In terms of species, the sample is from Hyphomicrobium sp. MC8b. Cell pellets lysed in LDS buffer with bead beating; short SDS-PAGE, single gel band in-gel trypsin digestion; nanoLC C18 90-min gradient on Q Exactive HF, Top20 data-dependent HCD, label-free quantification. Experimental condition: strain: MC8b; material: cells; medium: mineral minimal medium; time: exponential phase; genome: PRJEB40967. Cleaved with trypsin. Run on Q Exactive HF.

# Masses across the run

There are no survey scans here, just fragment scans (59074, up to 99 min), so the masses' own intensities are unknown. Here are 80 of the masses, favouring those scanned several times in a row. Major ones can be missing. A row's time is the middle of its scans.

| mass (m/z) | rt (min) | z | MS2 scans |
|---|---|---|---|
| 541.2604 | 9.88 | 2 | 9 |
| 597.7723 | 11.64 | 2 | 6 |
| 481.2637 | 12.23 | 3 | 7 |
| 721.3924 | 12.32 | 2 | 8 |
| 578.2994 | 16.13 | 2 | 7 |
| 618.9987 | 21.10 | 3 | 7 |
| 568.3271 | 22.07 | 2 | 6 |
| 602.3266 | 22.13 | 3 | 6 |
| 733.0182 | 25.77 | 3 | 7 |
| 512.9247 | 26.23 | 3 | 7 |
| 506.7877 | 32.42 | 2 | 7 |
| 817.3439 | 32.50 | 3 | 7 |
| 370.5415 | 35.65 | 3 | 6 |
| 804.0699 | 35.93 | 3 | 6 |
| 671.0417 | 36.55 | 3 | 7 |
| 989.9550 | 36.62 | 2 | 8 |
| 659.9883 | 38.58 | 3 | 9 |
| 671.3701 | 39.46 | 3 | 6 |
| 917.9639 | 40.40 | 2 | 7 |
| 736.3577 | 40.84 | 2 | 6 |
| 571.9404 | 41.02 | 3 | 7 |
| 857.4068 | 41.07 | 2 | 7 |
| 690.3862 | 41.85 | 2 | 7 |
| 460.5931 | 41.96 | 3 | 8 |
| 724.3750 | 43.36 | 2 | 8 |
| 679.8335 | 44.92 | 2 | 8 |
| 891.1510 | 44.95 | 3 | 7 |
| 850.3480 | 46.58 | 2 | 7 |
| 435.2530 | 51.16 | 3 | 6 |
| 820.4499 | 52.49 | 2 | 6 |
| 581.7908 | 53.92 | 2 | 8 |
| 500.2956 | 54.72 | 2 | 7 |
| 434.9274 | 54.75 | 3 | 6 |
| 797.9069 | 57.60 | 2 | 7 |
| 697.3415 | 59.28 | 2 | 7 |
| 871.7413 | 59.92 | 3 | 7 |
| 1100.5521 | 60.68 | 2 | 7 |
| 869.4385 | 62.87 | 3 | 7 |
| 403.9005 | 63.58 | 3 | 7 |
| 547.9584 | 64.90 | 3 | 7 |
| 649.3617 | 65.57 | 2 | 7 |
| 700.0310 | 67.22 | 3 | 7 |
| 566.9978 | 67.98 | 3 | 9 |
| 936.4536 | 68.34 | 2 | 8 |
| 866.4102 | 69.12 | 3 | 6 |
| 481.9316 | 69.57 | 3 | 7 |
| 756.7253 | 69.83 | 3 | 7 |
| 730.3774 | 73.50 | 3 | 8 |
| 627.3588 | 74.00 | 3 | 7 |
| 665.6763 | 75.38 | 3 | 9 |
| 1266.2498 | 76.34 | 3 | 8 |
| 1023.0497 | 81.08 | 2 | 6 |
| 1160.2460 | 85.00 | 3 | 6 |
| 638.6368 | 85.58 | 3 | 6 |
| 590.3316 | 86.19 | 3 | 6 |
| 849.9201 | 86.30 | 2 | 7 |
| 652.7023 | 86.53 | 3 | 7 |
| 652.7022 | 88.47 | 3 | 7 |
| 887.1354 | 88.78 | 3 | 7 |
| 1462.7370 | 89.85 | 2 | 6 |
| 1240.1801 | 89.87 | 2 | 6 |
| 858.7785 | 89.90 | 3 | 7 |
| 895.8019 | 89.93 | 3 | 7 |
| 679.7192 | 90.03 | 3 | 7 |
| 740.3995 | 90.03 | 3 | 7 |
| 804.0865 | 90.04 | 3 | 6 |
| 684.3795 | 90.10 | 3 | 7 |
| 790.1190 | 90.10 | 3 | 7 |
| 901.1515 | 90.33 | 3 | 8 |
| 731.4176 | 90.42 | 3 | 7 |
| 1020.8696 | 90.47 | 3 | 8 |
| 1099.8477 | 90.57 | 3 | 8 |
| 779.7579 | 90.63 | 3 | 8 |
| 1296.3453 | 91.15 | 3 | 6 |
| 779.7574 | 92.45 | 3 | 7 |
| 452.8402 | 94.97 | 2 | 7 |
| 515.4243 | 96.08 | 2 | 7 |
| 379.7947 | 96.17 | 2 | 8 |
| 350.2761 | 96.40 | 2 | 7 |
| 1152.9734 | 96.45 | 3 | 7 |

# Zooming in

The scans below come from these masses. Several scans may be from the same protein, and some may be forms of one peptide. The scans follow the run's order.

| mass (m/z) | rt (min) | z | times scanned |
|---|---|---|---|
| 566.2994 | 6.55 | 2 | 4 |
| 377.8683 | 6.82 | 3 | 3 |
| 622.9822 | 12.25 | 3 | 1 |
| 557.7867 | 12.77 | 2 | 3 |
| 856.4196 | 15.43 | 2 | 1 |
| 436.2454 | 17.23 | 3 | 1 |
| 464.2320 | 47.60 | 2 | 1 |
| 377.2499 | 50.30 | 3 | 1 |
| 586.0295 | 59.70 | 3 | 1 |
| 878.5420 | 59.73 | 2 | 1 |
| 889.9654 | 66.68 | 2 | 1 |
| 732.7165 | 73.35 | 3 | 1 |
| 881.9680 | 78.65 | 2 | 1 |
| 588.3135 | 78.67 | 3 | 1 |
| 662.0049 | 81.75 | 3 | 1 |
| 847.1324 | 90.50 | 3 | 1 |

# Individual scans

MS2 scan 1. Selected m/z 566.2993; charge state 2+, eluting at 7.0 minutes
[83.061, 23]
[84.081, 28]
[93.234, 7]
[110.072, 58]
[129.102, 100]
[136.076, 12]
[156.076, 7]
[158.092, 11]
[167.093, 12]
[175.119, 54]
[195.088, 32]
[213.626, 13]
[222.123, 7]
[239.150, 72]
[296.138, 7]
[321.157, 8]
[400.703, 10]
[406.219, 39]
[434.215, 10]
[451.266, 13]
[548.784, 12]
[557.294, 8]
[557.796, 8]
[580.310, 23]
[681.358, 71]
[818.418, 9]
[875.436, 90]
Peak labels: 175.119 y(1) | 451.266 y(3) | 580.310 y(4) | 681.358 y(5) | 818.418 y(6) | 875.436 y(7) | 158.092 y(1)-NH3 | 321.157 y(2)-NH3 | 400.703 y(6)-H2O^2 | 239.150 b(2)-H2O | 434.215 b(4)-NH3 | 557.294 precursor-H2O^2 | 167.093 int GH-CO | 195.088 int GH | 296.138 int GHT | 84.081 immonium K-NH3 | 110.072 immonium H | 136.076 immonium Y | 557.796 precursor-H2O^2 iso1
First choice: QKGHTEIYR
Match confidence: likely
Also possible: QKGHTELYR - long shot
These differ only by I and L, which have the same mass.
Protein: Nitrogen regulatory protein P-II (SAMN04488557_3300, A0A1I7NSQ5, Hyphomicrobium facile)

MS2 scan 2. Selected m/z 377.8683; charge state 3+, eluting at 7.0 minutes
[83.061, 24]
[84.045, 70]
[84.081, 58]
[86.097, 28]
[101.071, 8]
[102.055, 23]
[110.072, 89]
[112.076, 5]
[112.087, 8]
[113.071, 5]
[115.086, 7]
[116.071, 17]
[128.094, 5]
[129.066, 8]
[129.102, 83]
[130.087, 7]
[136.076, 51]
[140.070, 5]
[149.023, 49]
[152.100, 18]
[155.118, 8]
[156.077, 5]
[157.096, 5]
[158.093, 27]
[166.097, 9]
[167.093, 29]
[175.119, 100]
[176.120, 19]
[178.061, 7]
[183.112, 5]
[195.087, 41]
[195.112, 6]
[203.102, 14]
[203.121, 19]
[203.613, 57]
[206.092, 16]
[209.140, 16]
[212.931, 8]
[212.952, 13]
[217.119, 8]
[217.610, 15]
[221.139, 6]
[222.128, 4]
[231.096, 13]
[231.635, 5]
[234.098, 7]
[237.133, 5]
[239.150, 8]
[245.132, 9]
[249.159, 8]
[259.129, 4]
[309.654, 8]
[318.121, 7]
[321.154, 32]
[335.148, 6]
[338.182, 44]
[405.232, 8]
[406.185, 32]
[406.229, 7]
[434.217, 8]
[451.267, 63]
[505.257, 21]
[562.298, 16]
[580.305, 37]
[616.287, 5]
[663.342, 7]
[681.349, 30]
Peak labels: 175.119 y(1) | 338.182 y(2) | 451.267 y(3) | 580.305 y(4) | 681.349 y(5) | 158.093 y(1)-NH3 | 321.154 y(2)-NH3 | 562.298 y(4)-H2O | 663.342 y(5)-H2O | 239.150 b(2)-H2O | 434.217 b(4)-NH3 | 217.119 b(4)-H2O^2 | 217.610 b(4)-NH3^2 | 101.071 a(1) | 167.093 int GH-CO | 195.087 int GH | 203.102 int TE-CO | 231.096 int TE | 84.045 immonium E-H2O | 84.081 immonium K-NH3 | 86.097 immonium L/I | 102.055 immonium E | 110.072 immonium H | 112.087 immonium R-NH3 | 136.076 immonium Y
First choice: QKGHTEIYR
Match confidence: likely
Also possible: QKGHTELYR - long shot
These differ only by I and L, which have the same mass.
Protein: Nitrogen regulatory protein P-II (SAMN04488557_3300, A0A1I7NSQ5, Hyphomicrobium facile)

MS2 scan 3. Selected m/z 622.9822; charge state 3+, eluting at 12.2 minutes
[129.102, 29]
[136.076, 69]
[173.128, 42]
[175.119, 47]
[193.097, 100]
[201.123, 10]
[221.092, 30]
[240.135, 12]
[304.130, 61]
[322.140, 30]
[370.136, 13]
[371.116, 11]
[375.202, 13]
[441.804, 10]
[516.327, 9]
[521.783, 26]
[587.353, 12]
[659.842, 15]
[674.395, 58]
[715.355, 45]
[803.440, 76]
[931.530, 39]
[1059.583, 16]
Peak labels: 175.119 y(1) | 516.327 y(4) | 587.353 y(5) | 674.395 y(6) | 803.440 y(7) | 931.530 y(8) | 1059.583 y(9) | 659.842 y(12)^2 | 221.092 b(2) | 322.140 b(3) | 521.783 y(9)-NH3^2 | 715.355 y(13)-NH3^2 | 304.130 b(3)-H2O | 193.097 a(2) | 173.128 int TV-CO | 201.123 int TV | 136.076 immonium Y
First choice: GYTVQGSDQKESANVKR
Match confidence: near certain
Also possible: none
Protein: UDP-N-acetylmuramate--L-alanine ligase (murC, A0A1I7MU28, Hyphomicrobium facile)

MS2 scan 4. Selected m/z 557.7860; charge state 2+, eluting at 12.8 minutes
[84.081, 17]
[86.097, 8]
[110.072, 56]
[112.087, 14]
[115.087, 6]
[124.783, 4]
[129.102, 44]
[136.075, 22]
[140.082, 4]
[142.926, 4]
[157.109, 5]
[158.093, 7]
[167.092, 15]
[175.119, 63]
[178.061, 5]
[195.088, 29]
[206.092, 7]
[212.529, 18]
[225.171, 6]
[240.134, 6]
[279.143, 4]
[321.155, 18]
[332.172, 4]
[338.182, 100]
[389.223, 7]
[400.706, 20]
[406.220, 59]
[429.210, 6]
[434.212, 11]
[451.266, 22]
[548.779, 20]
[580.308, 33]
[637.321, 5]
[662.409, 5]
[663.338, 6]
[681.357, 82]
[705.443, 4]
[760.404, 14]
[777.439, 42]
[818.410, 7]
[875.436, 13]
Peak labels: 175.119 y(1) | 338.182 y(2) | 451.266 y(3) | 580.308 y(4) | 681.357 y(5) | 818.410 y(6) | 875.436 y(7) | 240.134 b(2) | 434.212 b(4) | 157.109 y(1)-H2O | 158.093 y(1)-NH3 | 321.155 y(2)-NH3 | 663.338 y(5)-H2O | 400.706 y(6)-H2O^2 | 279.143 b(3)-H2O | 406.220 a(4) | 548.779 precursor-H2O^2 | 167.092 int GH-CO | 195.088 int GH | 84.081 immonium K-NH3 | 86.097 immonium L/I | 110.072 immonium H | 112.087 immonium R-NH3 | 136.075 immonium Y
First choice: (-17.03)-QKGHTEIYR
Match confidence: likely
Also possible: (-17.03)-QKGHTELYR - long shot
These differ only by I and L, which have the same mass.
Protein: Nitrogen regulatory protein P-II (SAMN04488557_3300, A0A1I7NSQ5, Hyphomicrobium facile)

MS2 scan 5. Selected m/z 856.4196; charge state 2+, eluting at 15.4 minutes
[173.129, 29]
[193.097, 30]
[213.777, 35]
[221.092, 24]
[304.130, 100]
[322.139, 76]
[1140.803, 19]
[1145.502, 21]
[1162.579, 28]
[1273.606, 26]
Peak labels: 1162.579 y(11) | 221.092 b(2) | 322.139 b(3) | 1273.606 y(12)-NH3 | 304.130 b(3)-H2O | 193.097 a(2)
First choice: GYTVQGSDQKESANVK as its M+1 isotope
Match confidence: toss-up
Also possible: none
Protein: UDP-N-acetylmuramate--L-alanine ligase (murC, A0A1I7MU28, Hyphomicrobium facile), if the peptide is right

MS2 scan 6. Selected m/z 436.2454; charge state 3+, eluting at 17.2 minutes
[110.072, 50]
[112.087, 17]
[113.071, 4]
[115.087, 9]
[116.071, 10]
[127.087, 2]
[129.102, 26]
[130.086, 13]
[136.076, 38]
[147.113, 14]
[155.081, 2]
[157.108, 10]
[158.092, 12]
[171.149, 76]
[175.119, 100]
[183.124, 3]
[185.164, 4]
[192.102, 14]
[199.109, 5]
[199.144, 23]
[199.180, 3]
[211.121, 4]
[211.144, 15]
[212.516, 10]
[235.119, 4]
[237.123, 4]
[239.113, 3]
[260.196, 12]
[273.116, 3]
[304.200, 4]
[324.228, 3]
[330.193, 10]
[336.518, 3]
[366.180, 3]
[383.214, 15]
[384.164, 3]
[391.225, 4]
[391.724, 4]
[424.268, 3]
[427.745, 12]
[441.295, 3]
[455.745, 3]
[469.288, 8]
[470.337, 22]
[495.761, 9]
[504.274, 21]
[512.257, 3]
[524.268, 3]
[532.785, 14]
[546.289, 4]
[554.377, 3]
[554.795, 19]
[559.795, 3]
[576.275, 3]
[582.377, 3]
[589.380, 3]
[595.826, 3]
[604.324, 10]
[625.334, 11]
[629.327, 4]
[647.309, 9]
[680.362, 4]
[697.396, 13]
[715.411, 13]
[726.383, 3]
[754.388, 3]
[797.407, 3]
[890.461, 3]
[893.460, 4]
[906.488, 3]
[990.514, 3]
Peak labels: -
First choice: no confident match

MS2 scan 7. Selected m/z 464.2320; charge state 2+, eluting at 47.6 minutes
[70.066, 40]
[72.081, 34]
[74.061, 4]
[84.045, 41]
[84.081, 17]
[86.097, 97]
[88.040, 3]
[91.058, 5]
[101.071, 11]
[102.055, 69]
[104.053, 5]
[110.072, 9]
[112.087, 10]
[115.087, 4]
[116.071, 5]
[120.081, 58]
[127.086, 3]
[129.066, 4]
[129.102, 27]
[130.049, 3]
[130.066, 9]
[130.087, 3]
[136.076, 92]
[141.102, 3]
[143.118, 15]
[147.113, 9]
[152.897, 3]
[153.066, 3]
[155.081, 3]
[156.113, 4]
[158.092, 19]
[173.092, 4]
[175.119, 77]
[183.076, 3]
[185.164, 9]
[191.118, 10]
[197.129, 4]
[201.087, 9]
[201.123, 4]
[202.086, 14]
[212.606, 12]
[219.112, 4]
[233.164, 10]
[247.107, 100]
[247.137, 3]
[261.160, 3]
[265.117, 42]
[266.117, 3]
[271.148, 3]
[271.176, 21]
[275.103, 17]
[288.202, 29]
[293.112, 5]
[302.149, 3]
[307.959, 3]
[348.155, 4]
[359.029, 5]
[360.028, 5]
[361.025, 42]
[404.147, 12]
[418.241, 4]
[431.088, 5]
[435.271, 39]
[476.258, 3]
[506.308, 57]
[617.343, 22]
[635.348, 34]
Peak labels: 175.119 y(1) | 288.202 y(2) | 435.271 y(3) | 506.308 y(4) | 635.348 y(5) | 293.112 b(2) | 158.092 y(1)-NH3 | 271.176 y(2)-NH3 | 418.241 y(3)-NH3 | 617.343 y(5)-H2O | 275.103 b(2)-H2O | 404.147 b(3)-H2O | 102.055 a(1) | 265.117 a(2) | 173.092 int EA-CO | 183.076 int EA-H2O | 191.118 int AF-CO | 201.087 int EA | 219.112 int AF | 233.164 int FL-CO | 261.160 int FL | 348.155 int EAF | 84.045 immonium E-H2O | 86.097 immonium L/I | 112.087 immonium R-NH3 | 120.081 immonium F | 136.076 immonium Y
First choice: EYEAFLR
Match confidence: near certain
Also possible: none
Protein: UDP-N-acetylmuramate--L-alanine ligase (murC, A0A1I7MU28, Hyphomicrobium facile)

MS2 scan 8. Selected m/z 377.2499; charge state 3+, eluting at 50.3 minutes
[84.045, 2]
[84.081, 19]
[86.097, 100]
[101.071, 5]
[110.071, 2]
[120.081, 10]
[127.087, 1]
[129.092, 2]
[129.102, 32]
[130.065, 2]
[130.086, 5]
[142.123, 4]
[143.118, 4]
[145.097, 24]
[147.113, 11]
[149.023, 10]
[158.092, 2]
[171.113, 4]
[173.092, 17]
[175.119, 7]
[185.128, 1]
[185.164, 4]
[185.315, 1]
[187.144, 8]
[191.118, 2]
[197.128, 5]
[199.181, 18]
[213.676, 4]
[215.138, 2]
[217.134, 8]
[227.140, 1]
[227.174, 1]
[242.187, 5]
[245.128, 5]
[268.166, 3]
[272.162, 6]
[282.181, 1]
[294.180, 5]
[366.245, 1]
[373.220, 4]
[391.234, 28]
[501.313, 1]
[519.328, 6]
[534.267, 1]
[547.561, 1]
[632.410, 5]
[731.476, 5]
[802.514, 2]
Peak labels: 147.113 y(1) | 294.180 y(2) | 391.234 y(3) | 519.328 y(4) | 632.410 y(5) | 731.476 y(6) | 366.245 y(6)^2 | 802.514 y(7) | 227.174 b(2) | 129.102 y(1)-H2O | 130.086 y(1)-NH3 | 373.220 y(3)-H2O | 501.313 y(4)-H2O | 199.181 a(2) | 143.118 int AV-CO | 145.097 int TA-CO | 171.113 int AV | 173.092 int TA | 187.144 int IT-CO | 197.128 int IT-H2O | 215.138 int IT | 217.134 int PF-CO | 242.187 int IK | 245.128 int PF | 272.162 int TAV | 84.081 immonium K-NH3 | 86.097 immonium L/I | 120.081 immonium F
First choice: LITAVIKPFK
Match confidence: near certain
Also possible: none
Protein: Nitrogen regulatory protein P-II (SAMN04488557_3300, A0A1I7NSQ5, Hyphomicrobium facile)

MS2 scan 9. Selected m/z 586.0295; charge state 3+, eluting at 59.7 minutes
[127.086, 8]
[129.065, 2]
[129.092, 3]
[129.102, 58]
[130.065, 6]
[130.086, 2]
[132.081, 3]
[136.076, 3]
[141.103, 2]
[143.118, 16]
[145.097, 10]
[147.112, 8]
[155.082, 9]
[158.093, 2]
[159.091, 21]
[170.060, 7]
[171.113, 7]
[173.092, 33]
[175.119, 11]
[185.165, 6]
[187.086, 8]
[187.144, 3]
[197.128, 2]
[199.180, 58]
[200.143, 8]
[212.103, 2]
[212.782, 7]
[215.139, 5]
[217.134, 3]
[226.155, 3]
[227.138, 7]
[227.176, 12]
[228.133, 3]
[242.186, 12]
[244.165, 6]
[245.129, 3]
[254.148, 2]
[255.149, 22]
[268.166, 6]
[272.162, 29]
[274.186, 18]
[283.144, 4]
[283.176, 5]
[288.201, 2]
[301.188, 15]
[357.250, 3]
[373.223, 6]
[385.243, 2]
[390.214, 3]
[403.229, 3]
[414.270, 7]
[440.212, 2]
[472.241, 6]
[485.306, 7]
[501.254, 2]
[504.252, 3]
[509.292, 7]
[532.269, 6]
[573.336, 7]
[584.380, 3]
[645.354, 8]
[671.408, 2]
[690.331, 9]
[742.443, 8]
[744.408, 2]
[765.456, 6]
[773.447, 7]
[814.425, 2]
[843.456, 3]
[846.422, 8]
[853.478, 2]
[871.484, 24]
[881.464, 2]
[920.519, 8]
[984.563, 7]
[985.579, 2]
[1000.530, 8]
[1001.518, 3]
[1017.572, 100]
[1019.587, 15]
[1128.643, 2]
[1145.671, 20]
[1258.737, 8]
Relative to scan 8, the neutral mass is about 626.34 Da heavier. Recurring here: that scan's b(2). Moved by the same mass: that scan's y(1) to 773.447 (y(6) here), y(2) to 920.519 (y(7) here), y(3) to 1017.572 (y(8) here), y(4) to 1145.671 (y(9) here), y(5) to 1258.737 (y(10) here).
Peak labels: 175.119 y(1) | 274.186 y(2) | 403.229 y(3) | 532.269 y(4) | 645.354 y(5) | 773.447 y(6) | 920.519 y(7) | 1017.572 y(8) | 509.292 y(8)^2 | 1145.671 y(9) | 573.336 y(9)^2 | 1258.737 y(10) | 765.456 y(13)^2 | 227.176 b(2) | 158.093 y(1)-NH3 | 1000.530 y(8)-NH3 | 1128.643 y(9)-NH3 | 199.180 a(2) | 254.148 int TAV-H2O | 272.162 int TAV | 373.223 int KPF | 385.243 int ITAV
First choice: LITAVIKPFKLEEVR
Match confidence: near certain
Also possible: none
Protein: Nitrogen regulatory protein P-II (SAMN04488557_3300, A0A1I7NSQ5, Hyphomicrobium facile)

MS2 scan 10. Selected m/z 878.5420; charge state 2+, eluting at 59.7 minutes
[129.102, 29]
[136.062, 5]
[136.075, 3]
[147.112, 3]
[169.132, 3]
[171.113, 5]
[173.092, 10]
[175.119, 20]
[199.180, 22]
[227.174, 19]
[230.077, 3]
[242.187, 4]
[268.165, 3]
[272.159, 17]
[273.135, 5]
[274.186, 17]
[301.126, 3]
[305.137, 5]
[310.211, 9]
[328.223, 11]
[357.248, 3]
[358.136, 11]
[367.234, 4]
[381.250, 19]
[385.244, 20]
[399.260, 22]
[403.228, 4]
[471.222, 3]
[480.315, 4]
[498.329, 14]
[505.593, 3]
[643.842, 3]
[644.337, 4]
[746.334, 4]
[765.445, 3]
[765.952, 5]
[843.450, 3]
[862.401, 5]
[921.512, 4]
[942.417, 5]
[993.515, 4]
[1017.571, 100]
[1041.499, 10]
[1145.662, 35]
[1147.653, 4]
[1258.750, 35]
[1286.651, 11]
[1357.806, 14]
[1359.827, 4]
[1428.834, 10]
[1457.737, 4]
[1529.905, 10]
Same neutral mass as scan 9, in a different charge state and at about the same time. Shared peaks include scan 9's b(2), y(1), y(2), y(3), y(8), y(9), y(10) and y(13)^2.
Peak labels: 175.119 y(1) | 274.186 y(2) | 403.228 y(3) | 1017.571 y(8) | 1145.662 y(9) | 1258.750 y(10) | 1357.806 y(11) | 1428.834 y(12) | 1529.905 y(13) | 765.445 y(13)^2 | 227.174 b(2) | 328.223 b(3) | 399.260 b(4) | 498.329 b(5) | 310.211 b(3)-H2O | 381.250 b(4)-H2O | 480.315 b(5)-H2O | 199.180 a(2) | 171.113 int AV | 173.092 int TA | 242.187 int IK | 272.159 int TAV | 385.244 int ITAV | 765.952 y(13)^2 iso1
First choice: LITAVIKPFKLEEVR
Match confidence: near certain
Also possible: none
Protein: Nitrogen regulatory protein P-II (SAMN04488557_3300, A0A1I7NSQ5, Hyphomicrobium facile)

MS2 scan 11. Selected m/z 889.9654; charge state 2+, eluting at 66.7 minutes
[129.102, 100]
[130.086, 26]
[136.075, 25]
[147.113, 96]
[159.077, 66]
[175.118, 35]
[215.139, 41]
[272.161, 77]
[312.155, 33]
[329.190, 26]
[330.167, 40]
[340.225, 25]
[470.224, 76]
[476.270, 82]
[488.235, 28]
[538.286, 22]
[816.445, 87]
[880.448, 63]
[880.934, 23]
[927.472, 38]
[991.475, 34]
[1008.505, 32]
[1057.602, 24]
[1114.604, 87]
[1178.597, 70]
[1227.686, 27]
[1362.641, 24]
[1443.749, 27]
Peak labels: 147.113 y(1) | 476.270 y(4) | 880.448 y(8) | 1008.505 y(9) | 159.077 b(2) | 272.161 b(3) | 488.235 b(5) | 129.102 y(1)-H2O | 130.086 y(1)-NH3 | 816.445 y(8)-CH4SO | 991.475 y(9)-NH3 | 1114.604 y(11)-CH4SO | 470.224 b(5)-H2O | 215.139 int LT | 312.155 int LTD-H2O | 330.167 int LTD
First choice: SALTDLGLQGM(+15.99)TVTEVK
Match confidence: near certain
Also possible: none
Protein: Nitrogen regulatory protein P-II (SAMN04488557_3300, A0A1I7NSQ5, Hyphomicrobium facile)

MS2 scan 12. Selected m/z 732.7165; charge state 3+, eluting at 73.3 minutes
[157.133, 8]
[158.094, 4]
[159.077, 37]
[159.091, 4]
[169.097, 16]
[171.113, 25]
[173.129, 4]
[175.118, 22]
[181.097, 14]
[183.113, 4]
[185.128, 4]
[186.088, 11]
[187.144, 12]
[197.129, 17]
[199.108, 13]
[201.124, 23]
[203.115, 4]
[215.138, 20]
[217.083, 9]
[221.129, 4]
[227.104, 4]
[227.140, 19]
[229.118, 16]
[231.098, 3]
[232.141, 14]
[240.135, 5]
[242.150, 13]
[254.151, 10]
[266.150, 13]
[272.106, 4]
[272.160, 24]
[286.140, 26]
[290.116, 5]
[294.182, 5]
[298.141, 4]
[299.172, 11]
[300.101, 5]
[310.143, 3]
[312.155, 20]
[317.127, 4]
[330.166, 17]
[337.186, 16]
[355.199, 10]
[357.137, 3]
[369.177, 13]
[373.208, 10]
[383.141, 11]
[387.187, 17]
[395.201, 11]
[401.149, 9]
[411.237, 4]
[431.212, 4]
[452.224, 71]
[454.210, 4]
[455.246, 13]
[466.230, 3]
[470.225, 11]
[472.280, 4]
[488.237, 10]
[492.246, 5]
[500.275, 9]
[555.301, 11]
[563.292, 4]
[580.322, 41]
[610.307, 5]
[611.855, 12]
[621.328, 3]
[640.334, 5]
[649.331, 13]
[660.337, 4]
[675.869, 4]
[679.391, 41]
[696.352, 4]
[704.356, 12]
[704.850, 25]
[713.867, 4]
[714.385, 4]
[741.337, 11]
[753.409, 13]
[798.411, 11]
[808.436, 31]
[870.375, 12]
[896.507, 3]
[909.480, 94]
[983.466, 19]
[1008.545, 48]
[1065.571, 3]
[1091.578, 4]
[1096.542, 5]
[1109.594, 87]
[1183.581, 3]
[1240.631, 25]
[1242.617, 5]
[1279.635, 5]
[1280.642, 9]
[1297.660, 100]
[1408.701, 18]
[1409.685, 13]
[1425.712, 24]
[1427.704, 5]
Against scan 11, the neutral mass is about 417.21 Da heavier. Recurring here: that scan's b(2), b(3) and b(5). Shifted by that mass: that scan's y(8) to 1297.660 (y(12) here), y(9) to 1425.712 (y(13) here).
Peak labels: 175.118 y(1) | 232.141 y(2) | 395.201 y(3) | 452.224 y(4) | 580.322 y(5) | 679.391 y(6) | 808.436 y(7) | 909.480 y(8) | 455.246 y(8)^2 | 1008.545 y(9) | 1109.594 y(10) | 555.301 y(10)^2 | 1240.631 y(11) | 1297.660 y(12) | 649.331 y(12)^2 | 1425.712 y(13) | 798.411 y(15)^2 | 159.077 b(2) | 272.160 b(3) | 373.208 b(4) | 488.237 b(5) | 158.094 y(1)-NH3 | 563.292 y(5)-NH3 | 1091.578 y(10)-H2O | 1279.635 y(12)-H2O | 1280.642 y(12)-NH3 | 1408.701 y(13)-NH3 | 704.356 y(13)-H2O^2 | 704.850 y(13)-NH3^2 | 254.151 b(3)-H2O | 355.199 b(4)-H2O | 470.225 b(5)-H2O | 640.334 b(7)-H2O | 753.409 b(8)-H2O | 157.133 int AL-CO | 171.113 int LG | 173.129 int TV-CO | 183.113 int TV-H2O | 185.128 int AL | 186.088 int QG | 187.144 int LT-CO | 197.129 int LT-H2O | 201.124 int TV | 215.138 int LT | 217.083 int TD | 229.118 int DL | 231.098 int TE | 242.150 int LQ | 272.106 int GMT-H2O | 286.140 int DLG | 290.116 int GMT | 299.172 int GLQ | 312.155 int LTD-H2O | 317.127 int QGM | 330.166 int LTD | 387.187 int TDLG | 431.212 int TVTE
First choice: SALTDLGLQGMTVTEVKGYGR
Match confidence: near certain
Also possible: none
Protein: Nitrogen regulatory protein P-II (SAMN04488557_3300, A0A1I7NSQ5, Hyphomicrobium facile)

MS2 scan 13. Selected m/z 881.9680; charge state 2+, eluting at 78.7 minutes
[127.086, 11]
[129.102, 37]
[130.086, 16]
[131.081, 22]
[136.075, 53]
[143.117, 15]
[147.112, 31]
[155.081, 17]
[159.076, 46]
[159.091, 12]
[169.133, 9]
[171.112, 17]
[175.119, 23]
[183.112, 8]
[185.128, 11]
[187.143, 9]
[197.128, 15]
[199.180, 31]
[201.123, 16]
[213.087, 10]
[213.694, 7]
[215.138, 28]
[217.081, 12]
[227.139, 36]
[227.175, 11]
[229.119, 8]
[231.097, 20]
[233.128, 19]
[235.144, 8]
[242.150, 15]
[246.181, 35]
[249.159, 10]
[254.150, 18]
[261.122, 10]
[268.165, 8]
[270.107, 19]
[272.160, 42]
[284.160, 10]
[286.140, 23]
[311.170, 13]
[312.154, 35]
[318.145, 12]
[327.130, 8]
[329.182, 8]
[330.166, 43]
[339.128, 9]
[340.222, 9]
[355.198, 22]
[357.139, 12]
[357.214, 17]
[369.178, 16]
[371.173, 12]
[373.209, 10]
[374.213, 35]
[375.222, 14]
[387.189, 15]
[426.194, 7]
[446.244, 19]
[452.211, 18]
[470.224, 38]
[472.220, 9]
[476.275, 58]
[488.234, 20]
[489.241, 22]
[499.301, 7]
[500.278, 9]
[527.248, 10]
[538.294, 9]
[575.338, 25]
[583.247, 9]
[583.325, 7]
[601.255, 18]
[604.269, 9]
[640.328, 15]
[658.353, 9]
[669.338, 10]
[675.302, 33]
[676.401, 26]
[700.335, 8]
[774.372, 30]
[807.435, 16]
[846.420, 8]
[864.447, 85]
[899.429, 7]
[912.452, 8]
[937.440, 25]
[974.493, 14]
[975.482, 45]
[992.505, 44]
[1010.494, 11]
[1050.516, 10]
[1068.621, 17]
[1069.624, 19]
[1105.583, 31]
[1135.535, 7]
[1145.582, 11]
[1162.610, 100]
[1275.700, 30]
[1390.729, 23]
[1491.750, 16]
Compared with scan 11, this peptide measures about 15.99 Da lighter. Shared peaks include that scan's b(2), b(3), b(5), y(1) and y(4). Shifted by that mass: scan 11's y(8) to 864.447, y(9) to 992.505.
Peak labels: 147.112 y(1) | 246.181 y(2) | 375.222 y(3) | 476.275 y(4) | 575.338 y(5) | 807.435 y(7) | 864.447 y(8) | 992.505 y(9) | 1105.583 y(10) | 1162.610 y(11) | 1275.700 y(12) | 1390.729 y(13) | 159.076 b(2) | 272.160 b(3) | 373.209 b(4) | 488.234 b(5) | 129.102 y(1)-H2O | 130.086 y(1)-NH3 | 357.214 y(3)-H2O | 974.493 y(9)-H2O | 975.482 y(9)-NH3 | 1145.582 y(11)-NH3 | 254.150 b(3)-H2O | 355.198 b(4)-H2O | 470.224 b(5)-H2O | 640.328 b(7)-H2O | 131.081 a(2) | 143.117 int LG-CO | 171.112 int LG | 183.112 int TV-H2O | 185.128 int AL | 187.143 int LT-CO | 197.128 int LT-H2O | 201.123 int TV | 213.087 int TE-H2O | 215.138 int LT | 217.081 int TD | 229.119 int DL | 231.097 int TE | 242.150 int LQ | 286.140 int DLG | 312.154 int LTD-H2O | 330.166 int LTD | 387.189 int TDLG
First choice: SALTDLGLQGMTVTEVK
Match confidence: near certain
Also possible: none
Protein: Nitrogen regulatory protein P-II (SAMN04488557_3300, A0A1I7NSQ5, Hyphomicrobium facile)

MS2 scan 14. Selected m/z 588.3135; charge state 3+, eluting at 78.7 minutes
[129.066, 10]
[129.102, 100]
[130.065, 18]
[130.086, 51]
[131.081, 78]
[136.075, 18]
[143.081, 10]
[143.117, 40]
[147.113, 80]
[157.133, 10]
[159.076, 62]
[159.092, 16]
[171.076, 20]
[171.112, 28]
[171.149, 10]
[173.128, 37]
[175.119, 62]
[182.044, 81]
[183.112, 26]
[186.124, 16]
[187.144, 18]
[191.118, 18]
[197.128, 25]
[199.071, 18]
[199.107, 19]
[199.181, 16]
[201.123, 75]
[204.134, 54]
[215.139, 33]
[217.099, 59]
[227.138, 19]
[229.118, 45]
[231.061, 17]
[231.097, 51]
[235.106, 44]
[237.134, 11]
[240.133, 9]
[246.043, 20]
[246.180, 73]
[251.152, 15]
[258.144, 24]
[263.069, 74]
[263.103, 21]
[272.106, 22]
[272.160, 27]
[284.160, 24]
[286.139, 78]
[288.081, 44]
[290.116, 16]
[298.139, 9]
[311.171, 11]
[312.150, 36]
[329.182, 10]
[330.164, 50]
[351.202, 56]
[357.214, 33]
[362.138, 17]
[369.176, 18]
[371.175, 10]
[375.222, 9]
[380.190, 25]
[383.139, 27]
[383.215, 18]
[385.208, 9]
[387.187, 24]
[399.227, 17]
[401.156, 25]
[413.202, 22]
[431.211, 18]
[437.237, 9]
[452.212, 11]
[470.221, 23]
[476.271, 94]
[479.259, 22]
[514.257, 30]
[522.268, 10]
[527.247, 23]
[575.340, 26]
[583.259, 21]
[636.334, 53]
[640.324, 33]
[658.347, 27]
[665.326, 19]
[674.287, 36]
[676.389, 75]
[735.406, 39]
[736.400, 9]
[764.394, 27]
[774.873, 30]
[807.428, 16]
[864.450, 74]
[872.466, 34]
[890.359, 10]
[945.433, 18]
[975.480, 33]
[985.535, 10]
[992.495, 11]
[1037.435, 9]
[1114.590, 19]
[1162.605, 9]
Same neutral mass as scan 13, in a different charge state and at about the same time. Shared peaks include that scan's y(1), y(2), y(3), y(4), y(5), y(7), y(8) and y(11).
Peak labels: 147.113 y(1) | 246.180 y(2) | 375.222 y(3) | 476.271 y(4) | 575.340 y(5) | 676.389 y(6) | 807.428 y(7) | 864.450 y(8) | 1162.605 y(11) | 159.076 b(2) | 272.160 b(3) | 658.347 b(7) | 129.102 y(1)-H2O | 130.086 y(1)-NH3 | 357.214 y(3)-H2O | 975.480 y(9)-NH3 | 470.221 b(5)-H2O | 640.324 b(7)-H2O | 131.081 a(2) | 272.106 int GMT-H2O | 286.139 int DLG | 290.116 int GMT | 330.164 int LTD | 387.187 int TDLG | 431.211 int TVTE
First choice: SALTDLGLQGMTVTEVK
Match confidence: near certain
Also possible: none
Protein: Nitrogen regulatory protein P-II (SAMN04488557_3300, A0A1I7NSQ5, Hyphomicrobium facile)

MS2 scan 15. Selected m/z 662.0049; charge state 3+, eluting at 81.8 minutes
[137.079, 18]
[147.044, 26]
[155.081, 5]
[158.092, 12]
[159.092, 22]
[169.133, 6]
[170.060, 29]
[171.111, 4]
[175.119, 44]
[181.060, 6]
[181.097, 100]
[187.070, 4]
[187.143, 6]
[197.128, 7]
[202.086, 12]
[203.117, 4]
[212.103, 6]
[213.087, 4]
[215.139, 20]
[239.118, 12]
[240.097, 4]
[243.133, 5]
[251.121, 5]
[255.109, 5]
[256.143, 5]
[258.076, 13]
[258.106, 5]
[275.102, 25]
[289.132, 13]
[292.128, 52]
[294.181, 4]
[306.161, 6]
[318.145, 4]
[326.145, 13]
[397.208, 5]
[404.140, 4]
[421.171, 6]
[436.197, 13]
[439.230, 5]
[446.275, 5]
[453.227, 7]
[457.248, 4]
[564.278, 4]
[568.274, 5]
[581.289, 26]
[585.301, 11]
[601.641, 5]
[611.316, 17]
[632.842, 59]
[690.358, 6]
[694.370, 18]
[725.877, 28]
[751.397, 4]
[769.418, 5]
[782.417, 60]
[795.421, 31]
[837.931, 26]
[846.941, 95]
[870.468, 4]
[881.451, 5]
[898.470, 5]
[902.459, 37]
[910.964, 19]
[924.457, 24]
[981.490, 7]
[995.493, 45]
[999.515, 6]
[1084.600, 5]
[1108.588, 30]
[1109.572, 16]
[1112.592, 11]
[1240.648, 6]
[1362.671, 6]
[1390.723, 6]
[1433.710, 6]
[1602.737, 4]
Peak labels: -
First choice: unidentified

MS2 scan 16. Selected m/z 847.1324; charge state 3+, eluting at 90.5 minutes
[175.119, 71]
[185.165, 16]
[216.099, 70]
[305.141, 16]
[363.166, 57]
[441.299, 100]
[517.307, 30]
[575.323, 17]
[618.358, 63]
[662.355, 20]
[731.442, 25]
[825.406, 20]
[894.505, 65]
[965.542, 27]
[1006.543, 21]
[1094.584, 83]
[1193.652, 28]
Peak labels: -
First choice: unknown

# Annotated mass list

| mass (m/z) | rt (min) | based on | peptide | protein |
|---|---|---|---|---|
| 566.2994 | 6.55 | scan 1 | QKGHTEIYR (I or L uncertain) | Nitrogen regulatory protein P-II (A0A1I7NSQ5) |
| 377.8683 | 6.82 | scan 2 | QKGHTEIYR (I or L uncertain) | Nitrogen regulatory protein P-II (A0A1I7NSQ5) |
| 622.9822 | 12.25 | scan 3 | GYTVQGSDQKESANVKR | murC |
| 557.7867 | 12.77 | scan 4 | (-17.03)-QKGHTEIYR (I or L uncertain) | Nitrogen regulatory protein P-II (A0A1I7NSQ5) |
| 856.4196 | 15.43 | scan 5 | GYTVQGSDQKESANVK as its M+1 isotope (uncertain) | murC, if the peptide is right |
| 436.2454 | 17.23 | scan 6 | unlabelled | - |
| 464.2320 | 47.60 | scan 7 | EYEAFLR | murC |
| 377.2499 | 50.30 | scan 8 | LITAVIKPFK | Nitrogen regulatory protein P-II (A0A1I7NSQ5) |
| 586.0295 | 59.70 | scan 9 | LITAVIKPFKLEEVR | Nitrogen regulatory protein P-II (A0A1I7NSQ5) |
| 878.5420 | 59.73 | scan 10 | LITAVIKPFKLEEVR | Nitrogen regulatory protein P-II (A0A1I7NSQ5) |
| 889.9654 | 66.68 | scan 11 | SALTDLGLQGM(+15.99)TVTEVK | Nitrogen regulatory protein P-II (A0A1I7NSQ5) |
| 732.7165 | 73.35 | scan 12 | SALTDLGLQGMTVTEVKGYGR | Nitrogen regulatory protein P-II (A0A1I7NSQ5) |
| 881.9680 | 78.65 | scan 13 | SALTDLGLQGMTVTEVK | Nitrogen regulatory protein P-II (A0A1I7NSQ5) |
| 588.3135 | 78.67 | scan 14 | SALTDLGLQGMTVTEVK | Nitrogen regulatory protein P-II (A0A1I7NSQ5) |
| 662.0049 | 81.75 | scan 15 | unlabelled | - |
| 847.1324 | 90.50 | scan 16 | unlabelled | - |

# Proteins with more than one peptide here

- Scans 1, 2, 4, 8, 9, 10, 11, 12, 13 and 14: 5 peptides of Nitrogen regulatory protein P-II (SAMN04488557_3300, A0A1I7NSQ5, Hyphomicrobium facile). These scans cover residues 3-47 of its 112 residues.
- Scans 3 and 7: 2 peptides of UDP-N-acetylmuramate--L-alanine ligase (murC, A0A1I7MU28, Hyphomicrobium facile). These scans cover residues 31-47 and 200-206 of its 478 residues. Scan 5 may belong here too.